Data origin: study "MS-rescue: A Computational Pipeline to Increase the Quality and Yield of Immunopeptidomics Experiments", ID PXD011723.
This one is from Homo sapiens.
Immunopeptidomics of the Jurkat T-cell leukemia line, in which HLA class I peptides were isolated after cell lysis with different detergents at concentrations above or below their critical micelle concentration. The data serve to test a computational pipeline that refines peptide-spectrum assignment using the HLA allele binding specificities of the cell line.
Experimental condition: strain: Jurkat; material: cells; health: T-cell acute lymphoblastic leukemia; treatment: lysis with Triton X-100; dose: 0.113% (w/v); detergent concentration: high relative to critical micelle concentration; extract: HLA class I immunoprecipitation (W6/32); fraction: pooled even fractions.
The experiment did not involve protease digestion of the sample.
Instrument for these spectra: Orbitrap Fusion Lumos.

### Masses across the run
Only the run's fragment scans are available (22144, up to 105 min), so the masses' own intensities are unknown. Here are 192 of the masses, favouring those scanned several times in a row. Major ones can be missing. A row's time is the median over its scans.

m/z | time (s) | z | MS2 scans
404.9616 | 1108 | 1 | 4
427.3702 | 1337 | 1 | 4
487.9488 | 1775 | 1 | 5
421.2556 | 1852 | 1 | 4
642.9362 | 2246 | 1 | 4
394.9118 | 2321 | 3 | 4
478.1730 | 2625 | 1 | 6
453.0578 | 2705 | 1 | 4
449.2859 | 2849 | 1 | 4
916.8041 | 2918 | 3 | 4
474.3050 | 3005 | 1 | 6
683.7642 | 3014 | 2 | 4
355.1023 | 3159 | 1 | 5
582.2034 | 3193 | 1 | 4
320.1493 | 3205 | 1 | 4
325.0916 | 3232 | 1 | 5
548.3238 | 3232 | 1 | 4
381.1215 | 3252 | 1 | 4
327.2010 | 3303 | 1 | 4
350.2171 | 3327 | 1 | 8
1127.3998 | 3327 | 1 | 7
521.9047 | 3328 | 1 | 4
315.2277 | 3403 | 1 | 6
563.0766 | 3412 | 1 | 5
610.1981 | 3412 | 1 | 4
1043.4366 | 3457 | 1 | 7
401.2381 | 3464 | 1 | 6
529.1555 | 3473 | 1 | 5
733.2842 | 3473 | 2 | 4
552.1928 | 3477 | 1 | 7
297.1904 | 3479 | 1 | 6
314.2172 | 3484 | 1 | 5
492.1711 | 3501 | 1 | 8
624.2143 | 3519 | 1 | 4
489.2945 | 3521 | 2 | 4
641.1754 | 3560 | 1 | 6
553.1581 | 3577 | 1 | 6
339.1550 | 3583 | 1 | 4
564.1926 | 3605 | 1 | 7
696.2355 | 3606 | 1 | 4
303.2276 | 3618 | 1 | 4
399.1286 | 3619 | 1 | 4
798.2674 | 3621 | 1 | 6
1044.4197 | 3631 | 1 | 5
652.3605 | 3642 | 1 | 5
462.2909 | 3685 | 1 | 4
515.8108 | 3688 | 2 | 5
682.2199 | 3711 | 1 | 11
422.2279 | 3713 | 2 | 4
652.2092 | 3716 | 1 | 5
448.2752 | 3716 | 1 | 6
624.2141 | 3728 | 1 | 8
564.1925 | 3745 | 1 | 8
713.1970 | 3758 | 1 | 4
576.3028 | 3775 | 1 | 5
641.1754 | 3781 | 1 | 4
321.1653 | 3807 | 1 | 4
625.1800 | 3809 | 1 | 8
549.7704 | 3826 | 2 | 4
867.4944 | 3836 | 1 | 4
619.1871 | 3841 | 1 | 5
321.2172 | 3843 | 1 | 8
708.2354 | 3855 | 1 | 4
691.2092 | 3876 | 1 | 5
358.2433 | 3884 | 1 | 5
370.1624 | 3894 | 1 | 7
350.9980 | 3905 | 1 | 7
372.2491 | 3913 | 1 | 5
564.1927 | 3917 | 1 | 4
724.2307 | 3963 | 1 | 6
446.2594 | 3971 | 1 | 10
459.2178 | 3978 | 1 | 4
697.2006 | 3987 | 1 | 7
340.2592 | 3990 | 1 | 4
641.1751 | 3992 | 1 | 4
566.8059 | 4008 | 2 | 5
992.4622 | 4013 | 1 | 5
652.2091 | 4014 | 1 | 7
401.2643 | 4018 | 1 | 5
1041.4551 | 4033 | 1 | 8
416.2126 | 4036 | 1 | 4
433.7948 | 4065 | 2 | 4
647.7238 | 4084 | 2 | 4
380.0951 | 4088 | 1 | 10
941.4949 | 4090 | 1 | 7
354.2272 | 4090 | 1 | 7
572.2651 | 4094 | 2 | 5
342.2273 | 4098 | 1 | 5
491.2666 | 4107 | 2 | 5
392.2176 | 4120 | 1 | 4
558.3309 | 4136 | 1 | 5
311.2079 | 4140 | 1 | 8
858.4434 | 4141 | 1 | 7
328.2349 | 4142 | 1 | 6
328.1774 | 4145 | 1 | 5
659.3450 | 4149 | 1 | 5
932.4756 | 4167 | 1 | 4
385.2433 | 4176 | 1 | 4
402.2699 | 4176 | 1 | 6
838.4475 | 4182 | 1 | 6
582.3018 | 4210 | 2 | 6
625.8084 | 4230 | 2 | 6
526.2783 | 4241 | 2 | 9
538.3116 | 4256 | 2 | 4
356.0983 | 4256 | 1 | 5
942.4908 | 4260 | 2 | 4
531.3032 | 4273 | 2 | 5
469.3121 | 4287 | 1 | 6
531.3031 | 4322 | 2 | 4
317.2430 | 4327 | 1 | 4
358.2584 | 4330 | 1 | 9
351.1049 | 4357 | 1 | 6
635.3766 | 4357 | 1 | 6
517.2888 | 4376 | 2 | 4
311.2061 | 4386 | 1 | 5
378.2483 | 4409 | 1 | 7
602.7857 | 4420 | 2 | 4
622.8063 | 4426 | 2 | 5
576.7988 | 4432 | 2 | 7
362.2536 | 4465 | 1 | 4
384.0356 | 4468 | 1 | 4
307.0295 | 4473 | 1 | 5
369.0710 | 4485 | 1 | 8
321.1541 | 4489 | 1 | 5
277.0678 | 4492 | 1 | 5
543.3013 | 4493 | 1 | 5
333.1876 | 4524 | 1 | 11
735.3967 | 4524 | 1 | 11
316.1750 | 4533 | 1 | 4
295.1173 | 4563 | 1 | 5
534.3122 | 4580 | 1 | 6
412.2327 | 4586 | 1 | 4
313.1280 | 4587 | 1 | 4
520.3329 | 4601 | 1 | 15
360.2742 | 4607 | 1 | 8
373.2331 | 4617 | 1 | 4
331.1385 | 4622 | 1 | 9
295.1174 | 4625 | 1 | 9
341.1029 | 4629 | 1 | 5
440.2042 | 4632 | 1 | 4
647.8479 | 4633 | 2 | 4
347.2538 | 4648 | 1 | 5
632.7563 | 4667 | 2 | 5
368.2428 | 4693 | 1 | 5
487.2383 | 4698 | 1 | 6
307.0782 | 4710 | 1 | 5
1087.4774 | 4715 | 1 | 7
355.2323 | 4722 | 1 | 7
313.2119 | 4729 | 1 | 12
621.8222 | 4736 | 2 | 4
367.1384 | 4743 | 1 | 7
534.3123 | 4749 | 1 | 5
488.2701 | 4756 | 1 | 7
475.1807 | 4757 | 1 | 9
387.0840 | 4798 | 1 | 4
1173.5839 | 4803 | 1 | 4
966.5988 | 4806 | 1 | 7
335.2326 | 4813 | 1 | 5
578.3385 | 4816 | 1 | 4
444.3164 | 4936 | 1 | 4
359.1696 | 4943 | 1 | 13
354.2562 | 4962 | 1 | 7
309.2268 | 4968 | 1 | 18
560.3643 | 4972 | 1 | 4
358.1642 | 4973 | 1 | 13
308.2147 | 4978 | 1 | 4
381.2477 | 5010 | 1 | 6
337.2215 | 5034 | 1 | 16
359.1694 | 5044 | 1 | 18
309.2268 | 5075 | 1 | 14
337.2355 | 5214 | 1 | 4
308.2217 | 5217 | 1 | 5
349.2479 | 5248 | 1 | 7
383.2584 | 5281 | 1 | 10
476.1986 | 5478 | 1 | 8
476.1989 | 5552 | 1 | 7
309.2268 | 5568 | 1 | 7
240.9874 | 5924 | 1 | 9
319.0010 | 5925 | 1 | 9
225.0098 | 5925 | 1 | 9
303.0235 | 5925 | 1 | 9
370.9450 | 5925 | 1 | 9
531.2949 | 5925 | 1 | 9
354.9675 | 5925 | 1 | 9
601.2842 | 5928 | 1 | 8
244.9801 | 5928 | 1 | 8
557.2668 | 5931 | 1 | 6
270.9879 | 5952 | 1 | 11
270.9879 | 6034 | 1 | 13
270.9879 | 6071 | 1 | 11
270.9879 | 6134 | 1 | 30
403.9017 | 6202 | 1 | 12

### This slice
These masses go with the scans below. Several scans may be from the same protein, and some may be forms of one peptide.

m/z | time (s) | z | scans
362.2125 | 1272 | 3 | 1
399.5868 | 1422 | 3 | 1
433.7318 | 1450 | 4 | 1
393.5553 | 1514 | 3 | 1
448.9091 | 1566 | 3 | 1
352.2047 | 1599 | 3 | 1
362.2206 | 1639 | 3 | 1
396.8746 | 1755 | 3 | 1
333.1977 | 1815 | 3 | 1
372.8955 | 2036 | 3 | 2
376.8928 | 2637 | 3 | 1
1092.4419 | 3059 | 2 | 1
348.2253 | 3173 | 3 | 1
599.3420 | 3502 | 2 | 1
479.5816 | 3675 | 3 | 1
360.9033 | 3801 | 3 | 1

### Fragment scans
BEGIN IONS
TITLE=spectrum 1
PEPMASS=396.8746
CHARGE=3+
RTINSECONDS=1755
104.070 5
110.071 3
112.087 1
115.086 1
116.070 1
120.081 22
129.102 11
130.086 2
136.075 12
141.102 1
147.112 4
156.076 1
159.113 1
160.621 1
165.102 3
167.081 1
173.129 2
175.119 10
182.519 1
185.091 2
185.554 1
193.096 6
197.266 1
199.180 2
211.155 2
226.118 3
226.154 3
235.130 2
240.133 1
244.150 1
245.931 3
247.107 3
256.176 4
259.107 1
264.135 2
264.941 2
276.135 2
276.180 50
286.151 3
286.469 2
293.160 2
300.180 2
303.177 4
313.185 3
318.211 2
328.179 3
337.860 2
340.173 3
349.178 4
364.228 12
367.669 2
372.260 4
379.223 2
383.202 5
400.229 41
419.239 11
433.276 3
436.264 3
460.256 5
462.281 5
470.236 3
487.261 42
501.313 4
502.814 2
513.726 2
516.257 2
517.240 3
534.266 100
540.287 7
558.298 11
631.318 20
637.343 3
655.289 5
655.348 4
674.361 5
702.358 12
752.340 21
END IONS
Proposed sequence: RVYDPASPQR - 99%
Protein: WD repeat-containing protein 74 (WDR74, Q6RFH5)
Ions assigned:
534.266	b4+
487.261	y4+
400.229	y3+
120.081	b2-NH3++
631.318	b5+
702.358	b6+
136.075	immonium Y
419.239	b3+
558.298	y5+
175.119	y1+
540.287	y5-H2O+
383.202	y3-NH3+
674.361	a6+
256.176	b2+
303.177	y2+
655.348	y6+
517.240	b4-NH3+
470.236	y4-NH3+
637.343	y6-H2O+
328.179	y6++
286.151	y2-NH3+
226.118	internal-PQ
185.091	internal-SP
516.257	b4-H2O+
235.130	y4-H2O++
167.081	internal-SP-H2O
112.087	immonium R-NH3

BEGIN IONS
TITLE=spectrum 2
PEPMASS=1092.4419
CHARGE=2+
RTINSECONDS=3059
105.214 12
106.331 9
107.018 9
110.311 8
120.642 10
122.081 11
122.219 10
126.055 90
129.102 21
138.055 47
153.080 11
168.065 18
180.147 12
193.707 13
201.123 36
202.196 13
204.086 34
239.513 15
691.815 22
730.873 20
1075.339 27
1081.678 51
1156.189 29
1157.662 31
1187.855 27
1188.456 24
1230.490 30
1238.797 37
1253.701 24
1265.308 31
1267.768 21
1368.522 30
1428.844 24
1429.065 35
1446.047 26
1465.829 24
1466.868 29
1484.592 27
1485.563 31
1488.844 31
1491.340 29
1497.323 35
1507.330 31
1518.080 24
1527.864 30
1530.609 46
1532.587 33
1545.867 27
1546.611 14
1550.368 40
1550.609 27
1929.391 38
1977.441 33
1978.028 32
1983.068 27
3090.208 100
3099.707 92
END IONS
Proposed sequence: unidentified

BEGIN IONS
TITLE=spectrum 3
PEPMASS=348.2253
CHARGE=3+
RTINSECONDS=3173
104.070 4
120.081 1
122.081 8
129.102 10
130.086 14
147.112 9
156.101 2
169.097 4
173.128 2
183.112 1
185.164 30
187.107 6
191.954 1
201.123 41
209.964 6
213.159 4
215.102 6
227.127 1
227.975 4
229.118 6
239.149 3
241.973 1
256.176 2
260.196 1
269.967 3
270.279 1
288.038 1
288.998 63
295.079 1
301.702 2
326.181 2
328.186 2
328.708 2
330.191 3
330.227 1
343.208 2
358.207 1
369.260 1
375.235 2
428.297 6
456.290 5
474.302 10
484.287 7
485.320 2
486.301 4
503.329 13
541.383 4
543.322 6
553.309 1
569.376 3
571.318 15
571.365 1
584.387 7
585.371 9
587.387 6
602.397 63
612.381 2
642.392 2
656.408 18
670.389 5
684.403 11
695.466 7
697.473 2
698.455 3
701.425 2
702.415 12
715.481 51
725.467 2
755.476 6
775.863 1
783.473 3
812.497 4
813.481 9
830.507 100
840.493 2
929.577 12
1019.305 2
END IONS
Proposed sequence: LVDIVRSLK - 99%
Protein: Fatty acid desaturase 3 (FADS3, Q9Y5Q0)
Ions assigned:
830.507	y7+
602.397	y5+
715.481	y6+
201.123	internal-SL
185.164	a2+
130.086	y1-NH3+
503.329	y4+
929.577	y8+
129.102	y1-H2O+
585.371	y5-NH3+
147.112	y1+
813.481	y7-NH3+
484.287	internal-DIVR
584.387	y5-H2O+
215.102	internal-VD
755.476	a7+
187.107	internal-VD-CO
229.118	internal-DI
456.290	y8-H2O++
213.159	b2+
812.497	y7-H2O+
486.301	y4-NH3+
783.473	b7+
698.455	y6-NH3+
697.473	y6-H2O+
343.208	internal-VRS
328.186	b3+
485.320	y4-H2O+
301.702	y5++
173.128	internal-SL-CO
256.176	internal-VR
260.196	y2+
369.260	internal-IVR
183.112	internal-SL-H2O

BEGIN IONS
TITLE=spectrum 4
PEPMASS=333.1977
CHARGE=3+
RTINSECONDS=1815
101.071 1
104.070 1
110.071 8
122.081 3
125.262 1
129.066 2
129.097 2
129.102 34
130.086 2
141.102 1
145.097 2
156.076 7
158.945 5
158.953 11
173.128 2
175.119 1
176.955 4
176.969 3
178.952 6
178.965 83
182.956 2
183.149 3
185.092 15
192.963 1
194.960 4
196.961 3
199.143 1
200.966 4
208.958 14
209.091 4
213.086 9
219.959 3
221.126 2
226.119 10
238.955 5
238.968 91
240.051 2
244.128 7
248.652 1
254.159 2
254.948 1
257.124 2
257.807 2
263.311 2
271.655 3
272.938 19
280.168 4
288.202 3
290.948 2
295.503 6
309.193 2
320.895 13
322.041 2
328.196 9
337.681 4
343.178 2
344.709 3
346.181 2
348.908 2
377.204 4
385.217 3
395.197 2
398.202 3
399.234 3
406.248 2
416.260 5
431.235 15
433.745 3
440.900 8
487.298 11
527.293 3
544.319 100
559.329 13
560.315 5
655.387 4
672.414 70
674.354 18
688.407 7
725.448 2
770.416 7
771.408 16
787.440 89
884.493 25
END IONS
Proposed sequence: LPDKGAQRL - 99%
Protein: Pro-interleukin-16 (IL16, Q14005)
Ions assigned:
544.319	y5+
787.440	y7+
672.414	y6+
884.493	y8+
487.298	y4+
328.196	y6-NH3++
770.416	y7-NH3+
295.503	y8+++
416.260	y3+
655.387	y6-NH3+
433.745	b8++
399.234	y3-NH3+
385.217	y7-H2O++
183.149	a2+
527.293	y5-NH3+
288.202	y2+
398.202	internal-PDKG
257.124	internal-GAQ
101.071	immonium Q

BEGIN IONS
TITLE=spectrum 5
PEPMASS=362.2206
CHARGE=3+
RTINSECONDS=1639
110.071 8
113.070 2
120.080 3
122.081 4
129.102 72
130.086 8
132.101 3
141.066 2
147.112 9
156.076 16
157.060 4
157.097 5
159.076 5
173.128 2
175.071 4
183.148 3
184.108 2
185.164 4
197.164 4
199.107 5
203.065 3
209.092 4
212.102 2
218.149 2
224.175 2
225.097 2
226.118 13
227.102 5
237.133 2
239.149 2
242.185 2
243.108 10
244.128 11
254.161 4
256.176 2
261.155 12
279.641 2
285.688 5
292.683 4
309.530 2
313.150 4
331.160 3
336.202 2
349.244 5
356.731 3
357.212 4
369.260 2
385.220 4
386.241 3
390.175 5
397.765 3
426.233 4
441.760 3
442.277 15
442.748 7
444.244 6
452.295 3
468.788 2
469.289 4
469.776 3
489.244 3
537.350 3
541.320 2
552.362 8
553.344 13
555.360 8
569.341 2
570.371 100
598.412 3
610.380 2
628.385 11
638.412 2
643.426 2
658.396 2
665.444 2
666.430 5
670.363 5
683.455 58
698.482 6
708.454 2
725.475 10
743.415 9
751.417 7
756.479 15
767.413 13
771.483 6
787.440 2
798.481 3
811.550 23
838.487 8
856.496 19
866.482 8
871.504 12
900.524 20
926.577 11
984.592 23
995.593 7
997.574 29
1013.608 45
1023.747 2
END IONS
Proposed sequence: ASDKLPRVAK - 99%
Protein: Protein phosphatase 1G (PPM1G, O15355)
Ions assigned:
570.371	y5+
129.102	y1-H2O+
683.455	y6+
1013.608	y9+
811.550	y7+
553.344	y5-NH3+
926.577	y8+
147.112	y1+
130.086	y1-NH3+
995.593	y9-H2O+
444.244	internal-SDKL
285.688	y5++
159.076	b2+
666.430	y6-NH3+
313.150	internal-SDK-H2O
357.212	internal-DKL
397.765	y7-NH3++
331.160	internal-SDK
469.776	b9++
309.530	y8+++
218.149	y2+
141.066	b2-H2O+

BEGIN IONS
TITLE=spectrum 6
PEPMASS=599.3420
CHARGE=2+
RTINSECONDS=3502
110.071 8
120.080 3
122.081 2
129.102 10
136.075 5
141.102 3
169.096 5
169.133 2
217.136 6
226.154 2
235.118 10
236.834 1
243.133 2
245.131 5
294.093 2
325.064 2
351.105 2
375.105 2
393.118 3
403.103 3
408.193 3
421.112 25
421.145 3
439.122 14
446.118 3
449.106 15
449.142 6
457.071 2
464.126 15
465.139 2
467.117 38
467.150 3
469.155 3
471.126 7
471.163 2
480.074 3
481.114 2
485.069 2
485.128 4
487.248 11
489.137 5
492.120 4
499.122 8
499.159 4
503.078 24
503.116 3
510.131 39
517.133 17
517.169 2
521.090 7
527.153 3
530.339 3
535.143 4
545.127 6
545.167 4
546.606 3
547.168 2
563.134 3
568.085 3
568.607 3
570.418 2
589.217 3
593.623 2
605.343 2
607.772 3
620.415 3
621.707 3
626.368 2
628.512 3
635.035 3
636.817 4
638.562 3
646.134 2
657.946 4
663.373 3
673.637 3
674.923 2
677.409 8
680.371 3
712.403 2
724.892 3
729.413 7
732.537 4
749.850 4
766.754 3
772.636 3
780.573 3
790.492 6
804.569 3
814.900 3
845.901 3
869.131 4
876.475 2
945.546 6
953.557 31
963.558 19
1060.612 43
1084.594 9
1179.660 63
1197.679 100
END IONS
Proposed sequence: LMYLFVRQK - 90%
Protein: Arachidonate 5-lipoxygenase-activating protein (ALOX5AP, P20292)
Ions assigned:
1197.679	p+
953.557	y7+
129.102	y1-H2O+
1084.594	y8+
677.409	y5+
790.492	y6+
217.136	a2+
245.131	b2+
136.075	immonium Y
408.193	b3+
120.080	immonium F
530.339	y4+

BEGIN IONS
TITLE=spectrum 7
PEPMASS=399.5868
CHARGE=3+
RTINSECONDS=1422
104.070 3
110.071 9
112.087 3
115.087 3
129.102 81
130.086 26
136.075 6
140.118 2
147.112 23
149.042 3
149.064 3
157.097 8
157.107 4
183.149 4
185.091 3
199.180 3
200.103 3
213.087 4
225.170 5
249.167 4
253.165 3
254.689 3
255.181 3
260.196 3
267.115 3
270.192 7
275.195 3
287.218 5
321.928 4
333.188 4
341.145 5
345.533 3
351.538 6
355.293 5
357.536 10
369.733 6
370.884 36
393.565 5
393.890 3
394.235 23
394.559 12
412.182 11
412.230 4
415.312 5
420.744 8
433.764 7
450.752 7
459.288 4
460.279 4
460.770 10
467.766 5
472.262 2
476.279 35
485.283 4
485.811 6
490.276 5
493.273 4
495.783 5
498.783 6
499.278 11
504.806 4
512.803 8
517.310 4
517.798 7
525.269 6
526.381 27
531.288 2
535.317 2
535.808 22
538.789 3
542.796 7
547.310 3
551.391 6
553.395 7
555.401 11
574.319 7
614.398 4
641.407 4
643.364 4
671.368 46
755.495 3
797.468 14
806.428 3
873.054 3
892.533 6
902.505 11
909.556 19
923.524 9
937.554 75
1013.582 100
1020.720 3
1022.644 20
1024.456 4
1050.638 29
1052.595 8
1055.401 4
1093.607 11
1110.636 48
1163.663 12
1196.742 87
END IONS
Proposed sequence: RLKKPDQAIK - 99%
Protein: Acylamino-acid-releasing enzyme (APEH, P13798)
Ions assigned:
1196.742	p+
129.102	y1-H2O+
937.554	b8+
671.368	y6+
1050.638	b9+
526.381	b4+
130.086	y1-NH3+
147.112	y1+
1022.644	a9+
909.556	y8-H2O+
412.182	internal-PDQA
460.770	b8-NH3++
574.319	y5+
270.192	b2+
433.764	b7++
525.269	internal-PDQAI
369.733	b6++
341.145	internal-PDQ
517.310	b9-NH3++
460.279	b8-H2O++
459.288	y4+
253.165	b2-NH3+
254.689	b4-H2O++
255.181	b4-NH3++
112.087	immonium R-NH3
260.196	y2+

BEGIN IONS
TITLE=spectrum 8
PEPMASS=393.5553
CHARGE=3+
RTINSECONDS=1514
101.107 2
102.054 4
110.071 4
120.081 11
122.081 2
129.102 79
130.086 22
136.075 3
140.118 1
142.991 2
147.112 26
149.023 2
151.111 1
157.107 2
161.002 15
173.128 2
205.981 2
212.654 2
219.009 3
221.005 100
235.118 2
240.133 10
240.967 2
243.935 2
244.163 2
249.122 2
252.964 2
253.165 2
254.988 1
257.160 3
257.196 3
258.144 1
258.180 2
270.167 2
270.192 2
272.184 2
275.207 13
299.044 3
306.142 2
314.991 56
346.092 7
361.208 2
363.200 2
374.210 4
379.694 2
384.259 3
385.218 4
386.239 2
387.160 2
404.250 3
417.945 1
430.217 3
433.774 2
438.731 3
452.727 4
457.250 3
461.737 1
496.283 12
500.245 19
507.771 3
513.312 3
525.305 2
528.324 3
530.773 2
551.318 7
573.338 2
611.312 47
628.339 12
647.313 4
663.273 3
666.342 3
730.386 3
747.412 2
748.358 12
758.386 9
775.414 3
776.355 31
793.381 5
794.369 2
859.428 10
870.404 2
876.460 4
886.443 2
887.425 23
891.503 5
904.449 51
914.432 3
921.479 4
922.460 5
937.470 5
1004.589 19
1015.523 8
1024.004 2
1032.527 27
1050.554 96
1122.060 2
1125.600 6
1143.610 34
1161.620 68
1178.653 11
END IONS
Proposed sequence: KLRDDFEKK - 99%
Protein: Thyroid hormone receptor-associated protein 3 (THRAP3, Q9Y2W1)
Ions assigned:
1050.554	y8+
129.102	y1-H2O+
904.449	b7+
611.312	b5-NH3+
147.112	y1+
887.425	b7-NH3+
130.086	y1-NH3+
500.245	internal-LRDD
275.207	y2+
496.283	b4-NH3+
628.339	b5+
1178.653	p+
120.081	immonium F
758.386	b6-NH3+
1015.523	b8-NH3+
551.318	y4+
937.470	y7+
876.460	a7+
385.218	internal-LRD
452.727	b7++
102.054	immonium E
404.250	y3+
666.342	y5+
257.196	y2-H2O+
775.414	b6+
257.160	b4++
507.771	b8-H2O++
513.312	b4+
101.107	a1+
258.180	y2-NH3+
379.694	b6-NH3++
386.239	y3-H2O+
886.443	b7-H2O+
747.412	a6+
387.160	internal-RDD

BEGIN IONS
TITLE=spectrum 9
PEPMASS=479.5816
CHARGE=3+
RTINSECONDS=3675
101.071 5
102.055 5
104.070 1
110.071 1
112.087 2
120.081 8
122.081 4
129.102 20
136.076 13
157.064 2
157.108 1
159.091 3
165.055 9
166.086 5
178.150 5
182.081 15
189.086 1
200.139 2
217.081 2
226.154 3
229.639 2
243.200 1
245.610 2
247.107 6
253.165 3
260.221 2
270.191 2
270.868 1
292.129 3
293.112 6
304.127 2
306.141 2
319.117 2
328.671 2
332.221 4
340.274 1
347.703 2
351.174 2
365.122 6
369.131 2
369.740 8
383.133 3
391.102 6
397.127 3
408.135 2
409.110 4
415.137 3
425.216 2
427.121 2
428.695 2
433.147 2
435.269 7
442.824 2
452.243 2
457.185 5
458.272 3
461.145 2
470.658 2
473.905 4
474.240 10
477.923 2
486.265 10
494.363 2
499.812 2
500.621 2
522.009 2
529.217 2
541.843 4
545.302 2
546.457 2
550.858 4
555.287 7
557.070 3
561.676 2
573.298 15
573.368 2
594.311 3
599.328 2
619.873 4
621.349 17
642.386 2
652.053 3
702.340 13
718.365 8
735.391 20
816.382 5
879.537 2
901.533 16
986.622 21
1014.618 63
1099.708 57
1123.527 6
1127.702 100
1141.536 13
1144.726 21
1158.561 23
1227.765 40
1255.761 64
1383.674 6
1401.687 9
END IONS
Proposed sequence: IRSESENWRIF - 99%
Protein: GRB10-interacting GYF protein 2 (GIGYF2, Q6Y7W6)
Ions assigned:
1158.561	b9+
735.391	y5+
621.349	y4+
573.298	b5+
702.340	b6+
1141.536	b9-NH3+
486.265	b4+
718.365	y5-NH3+
120.081	immonium F
435.269	y3+
555.287	b5-H2O+
102.055	immonium E
166.086	y1+
816.382	b7+
473.905	p-NH3+++
159.091	immonium W
458.272	a4+
253.165	b2-NH3+
545.302	a5+
270.191	b2+
112.087	immonium R-NH3

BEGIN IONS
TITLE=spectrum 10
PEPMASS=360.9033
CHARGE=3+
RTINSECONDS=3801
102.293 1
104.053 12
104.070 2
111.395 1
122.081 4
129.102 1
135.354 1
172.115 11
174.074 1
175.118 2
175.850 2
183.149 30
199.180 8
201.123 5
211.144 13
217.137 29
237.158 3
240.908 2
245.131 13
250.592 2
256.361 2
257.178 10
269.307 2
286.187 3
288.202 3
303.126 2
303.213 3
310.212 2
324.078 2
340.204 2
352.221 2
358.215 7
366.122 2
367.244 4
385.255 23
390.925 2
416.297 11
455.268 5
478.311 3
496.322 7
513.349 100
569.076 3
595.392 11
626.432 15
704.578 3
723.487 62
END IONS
Proposed sequence: MILPLPLRK - 99%
Protein: Coiled-coil domain-containing protein 74A (CCDC74A, Q96AQ1) (or a close relative)
Ions assigned:
513.349	y4+
723.487	y6+
183.149	internal-LP-CO
217.137	a2+
626.432	y5+
211.144	internal-LP
245.131	b2+
104.053	immonium M
416.297	y3+
257.178	y4++
496.322	y4-NH3+
358.215	b3+
455.268	b4+
367.244	internal-PLR
303.213	y2+
286.187	y2-NH3+
340.204	b3-H2O+
129.102	y1-H2O+

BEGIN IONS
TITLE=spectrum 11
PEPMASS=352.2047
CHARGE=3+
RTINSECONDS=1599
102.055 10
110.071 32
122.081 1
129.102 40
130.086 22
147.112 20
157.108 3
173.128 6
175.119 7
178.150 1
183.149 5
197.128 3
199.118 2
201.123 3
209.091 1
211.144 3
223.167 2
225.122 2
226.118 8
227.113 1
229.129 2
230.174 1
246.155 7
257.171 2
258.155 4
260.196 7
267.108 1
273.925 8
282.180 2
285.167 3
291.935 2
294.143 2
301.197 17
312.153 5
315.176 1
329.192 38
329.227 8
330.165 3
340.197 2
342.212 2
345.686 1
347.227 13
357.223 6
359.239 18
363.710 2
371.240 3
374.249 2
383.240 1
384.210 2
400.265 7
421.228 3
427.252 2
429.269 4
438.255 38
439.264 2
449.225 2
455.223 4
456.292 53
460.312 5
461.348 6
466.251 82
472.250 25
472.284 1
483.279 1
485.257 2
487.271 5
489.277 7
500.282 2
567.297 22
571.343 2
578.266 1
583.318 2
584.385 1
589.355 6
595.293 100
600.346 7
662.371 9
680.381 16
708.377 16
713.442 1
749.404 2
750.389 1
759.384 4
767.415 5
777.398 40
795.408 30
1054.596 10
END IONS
Proposed sequence: RTAHEISLK - 99%
Protein: Nuclear receptor corepressor 1 (NCOR1, O75376)
Ions assigned:
595.293	b5+
466.251	b4+
777.398	b7-H2O+
129.102	y1-H2O+
329.192	b3+
438.255	a4+
110.071	immonium H
795.408	b7+
567.297	a5+
130.086	y1-NH3+
147.112	y1+
301.197	a3+
708.377	b6+
680.381	a6+
347.227	y3+
1054.596	p+
102.055	immonium E
260.196	y2+
589.355	y5+
173.128	internal-IS-CO
460.312	y4+
767.415	a7+
312.153	internal-EIS-H2O
258.155	b2+
201.123	internal-IS
330.165	internal-EIS
449.225	b4-NH3+
571.343	y5-H2O+
363.710	y6++
578.266	b5-NH3+
267.108	internal-HE
345.686	b6-H2O++

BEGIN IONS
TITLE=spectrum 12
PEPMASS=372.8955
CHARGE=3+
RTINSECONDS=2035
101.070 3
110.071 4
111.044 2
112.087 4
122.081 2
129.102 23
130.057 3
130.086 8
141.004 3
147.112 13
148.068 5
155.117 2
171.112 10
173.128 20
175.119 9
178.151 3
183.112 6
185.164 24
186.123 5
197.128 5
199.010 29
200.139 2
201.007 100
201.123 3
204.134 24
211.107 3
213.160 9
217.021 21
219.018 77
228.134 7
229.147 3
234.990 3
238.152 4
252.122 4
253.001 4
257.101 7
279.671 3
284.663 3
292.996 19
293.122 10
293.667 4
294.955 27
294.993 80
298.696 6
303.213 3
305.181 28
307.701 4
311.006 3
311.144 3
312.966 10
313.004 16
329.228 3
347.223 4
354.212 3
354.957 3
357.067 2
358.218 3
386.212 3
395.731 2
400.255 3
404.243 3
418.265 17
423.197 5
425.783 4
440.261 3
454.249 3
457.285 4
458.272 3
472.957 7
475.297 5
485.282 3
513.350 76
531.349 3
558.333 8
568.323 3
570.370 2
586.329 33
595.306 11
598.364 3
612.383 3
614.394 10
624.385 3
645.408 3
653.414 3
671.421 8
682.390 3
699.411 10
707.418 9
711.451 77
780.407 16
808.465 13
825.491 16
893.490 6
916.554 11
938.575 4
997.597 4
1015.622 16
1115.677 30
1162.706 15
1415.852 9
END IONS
Proposed sequence: TVRTQILTGK - 99%
Protein: Integral membrane protein 2A (ITM2A, O43736)
Ions assigned:
586.329	b5+
305.181	y3+
204.134	y2+
129.102	y1-H2O+
173.128	a2+
418.265	y4+
1015.622	y9+
147.112	y1+
916.554	y8+
699.411	b6+
558.333	a5+
130.086	y1-NH3+
671.421	a6+
183.112	b2-H2O+
186.123	y2-H2O+
293.667	b5++
112.087	immonium R-NH3
458.272	b4+
101.070	immonium Q
485.282	internal-VRTQ
682.390	b6-NH3+
386.212	internal-RTQ
201.123	b2+
568.323	b5-H2O+
400.255	y4-H2O+
284.663	b5-H2O++
440.261	b4-H2O+
531.349	y5+
329.228	a3+

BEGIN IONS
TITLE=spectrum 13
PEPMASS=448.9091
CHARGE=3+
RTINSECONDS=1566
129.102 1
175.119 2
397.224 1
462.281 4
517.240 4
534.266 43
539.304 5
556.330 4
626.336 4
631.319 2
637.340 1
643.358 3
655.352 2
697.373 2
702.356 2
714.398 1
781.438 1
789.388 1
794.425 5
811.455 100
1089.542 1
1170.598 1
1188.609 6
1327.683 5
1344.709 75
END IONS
Relative to scan 1, the neutral mass is about 156.10 Da heavier. Shared peaks include scan 1's b4+, b5+, b6+ and y1+. Moved by the same mass: scan 1's y3+ to 556.330 (y4+ here), y4+ to 643.358 (y5+ here), y5+ to 714.398 (y6+ here), y6+ to 811.455 (y7+ here).
Proposed sequence: RVYDPASPQRR - 99%
Protein: WD repeat-containing protein 74 (WDR74, Q6RFH5)
Ions assigned:
811.455	y7+
1344.709	p+
534.266	b4+
1188.609	y10+
539.304	y4-NH3+
794.425	y7-NH3+
626.336	y5-NH3+
556.330	y4+
517.240	b4-NH3+
643.358	y5+
702.356	b6+
631.319	b5+
175.119	y1+
697.373	y6-NH3+
1170.598	b10+
1089.542	y9+
397.224	y7-H2O++
714.398	y6+
637.340	internal-PASPQR
789.388	b7+

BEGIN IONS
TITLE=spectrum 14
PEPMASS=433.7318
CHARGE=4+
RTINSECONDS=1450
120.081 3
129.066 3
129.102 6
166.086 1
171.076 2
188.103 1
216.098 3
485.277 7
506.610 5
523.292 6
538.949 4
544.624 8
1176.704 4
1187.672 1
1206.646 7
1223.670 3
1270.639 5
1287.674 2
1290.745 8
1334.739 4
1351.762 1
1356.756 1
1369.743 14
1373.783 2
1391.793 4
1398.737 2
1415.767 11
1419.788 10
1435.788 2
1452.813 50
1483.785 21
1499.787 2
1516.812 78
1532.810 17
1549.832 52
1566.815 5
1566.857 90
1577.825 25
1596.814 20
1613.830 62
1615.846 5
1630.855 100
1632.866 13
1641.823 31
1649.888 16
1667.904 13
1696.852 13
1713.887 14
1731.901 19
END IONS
Proposed sequence: TNTKGKRRGTRYM[+15.9949]F - 90%
Protein: Large ribosomal subunit protein eL21 (RPL21, P46778)
Ions assigned:
1630.855	y13+
1566.857	y13-CH4SO+
1516.812	y12+
1613.830	y13-NH3+
1452.813	y12-CH4SO+
1731.901	p+
1415.767	y11+
1419.788	b12+
1566.815	b13+
1270.639	y10-NH3+
1391.793	a12+
216.098	b2+
120.081	immonium F
1223.670	y10-CH4SO+
1398.737	y11-NH3+
1499.787	y12-NH3+
1287.674	y10+
188.103	a2+
166.086	y1+
1351.762	y11-CH4SO+

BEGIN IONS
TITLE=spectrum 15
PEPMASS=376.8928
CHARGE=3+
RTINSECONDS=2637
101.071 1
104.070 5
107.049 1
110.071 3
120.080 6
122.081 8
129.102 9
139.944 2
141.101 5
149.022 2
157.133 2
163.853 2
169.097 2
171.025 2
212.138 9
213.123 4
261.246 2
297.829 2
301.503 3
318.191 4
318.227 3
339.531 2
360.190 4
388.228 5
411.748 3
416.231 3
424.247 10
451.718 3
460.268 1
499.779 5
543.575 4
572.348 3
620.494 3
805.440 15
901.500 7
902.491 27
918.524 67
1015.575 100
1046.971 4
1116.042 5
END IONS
Proposed sequence: unassigned

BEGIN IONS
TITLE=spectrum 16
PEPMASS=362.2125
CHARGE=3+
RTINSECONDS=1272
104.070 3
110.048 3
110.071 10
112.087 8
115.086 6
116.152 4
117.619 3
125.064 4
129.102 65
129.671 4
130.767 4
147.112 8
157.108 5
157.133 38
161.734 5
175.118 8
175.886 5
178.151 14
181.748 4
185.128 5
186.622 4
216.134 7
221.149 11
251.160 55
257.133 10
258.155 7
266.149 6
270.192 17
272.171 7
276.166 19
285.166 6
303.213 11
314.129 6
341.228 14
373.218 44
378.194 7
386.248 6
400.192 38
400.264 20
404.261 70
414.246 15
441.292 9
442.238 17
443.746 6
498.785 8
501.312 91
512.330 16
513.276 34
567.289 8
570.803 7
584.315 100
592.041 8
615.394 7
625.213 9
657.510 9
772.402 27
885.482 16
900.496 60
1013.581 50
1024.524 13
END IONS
Proposed sequence: AIRQDPTRK - 99%
Protein: Mitogen-activated protein kinase kinase kinase kinase 4 (MAP4K4, O95819)
Ions assigned:
584.315	b5+
501.312	y4+
404.261	y3+
129.102	y1-H2O+
900.496	y7+
251.160	y4++
1013.581	y8+
157.133	a2+
400.192	internal-RQD
513.276	internal-IRQD
270.192	internal-IR
442.238	y7-NH3++
341.228	b3+
303.213	y2+
567.289	b5-NH3+
498.785	y8-NH3++
112.087	immonium R-NH3
147.112	y1+
258.155	internal-TR
285.166	internal-RQ
386.248	y3-H2O+
185.128	b2+

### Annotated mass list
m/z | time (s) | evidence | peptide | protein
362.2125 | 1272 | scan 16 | AIRQDPTRK | MAP4K4
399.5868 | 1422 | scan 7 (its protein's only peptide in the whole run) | RLKKPDQAIK | APEH (rests on one peptide)
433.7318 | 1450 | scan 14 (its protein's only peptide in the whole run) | TNTKGKRRGTRYM[+15.9949]F | RPL21 (rests on one peptide)
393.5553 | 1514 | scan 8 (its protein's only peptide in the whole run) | KLRDDFEKK | THRAP3 (rests on one peptide)
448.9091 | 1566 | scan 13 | RVYDPASPQRR | WDR74
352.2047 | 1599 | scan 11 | RTAHEISLK | NCOR1
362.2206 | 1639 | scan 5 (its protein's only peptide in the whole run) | ASDKLPRVAK | PPM1G (rests on one peptide)
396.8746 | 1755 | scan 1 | RVYDPASPQR | WDR74
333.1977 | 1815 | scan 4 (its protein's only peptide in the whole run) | LPDKGAQRL | IL16 (rests on one peptide)
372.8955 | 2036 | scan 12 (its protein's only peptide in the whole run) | TVRTQILTGK | ITM2A (rests on one peptide)
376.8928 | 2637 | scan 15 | unknown | -
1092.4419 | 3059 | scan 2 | unknown | -
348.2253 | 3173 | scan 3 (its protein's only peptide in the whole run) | LVDIVRSLK | FADS3 (rests on one peptide)
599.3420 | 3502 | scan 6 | LMYLFVRQK | ALOX5AP
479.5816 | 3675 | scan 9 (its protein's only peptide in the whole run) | IRSESENWRIF | GIGYF2 (rests on one peptide)
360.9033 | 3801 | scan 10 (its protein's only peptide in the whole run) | MILPLPLRK | CCDC74A (or a close relative) (rests on one peptide)

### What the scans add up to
- Scans 1 and 13: 2 peptides of WD repeat-containing protein 74 (WDR74, Q6RFH5). These scans cover residues 208-218 of its 385 residues.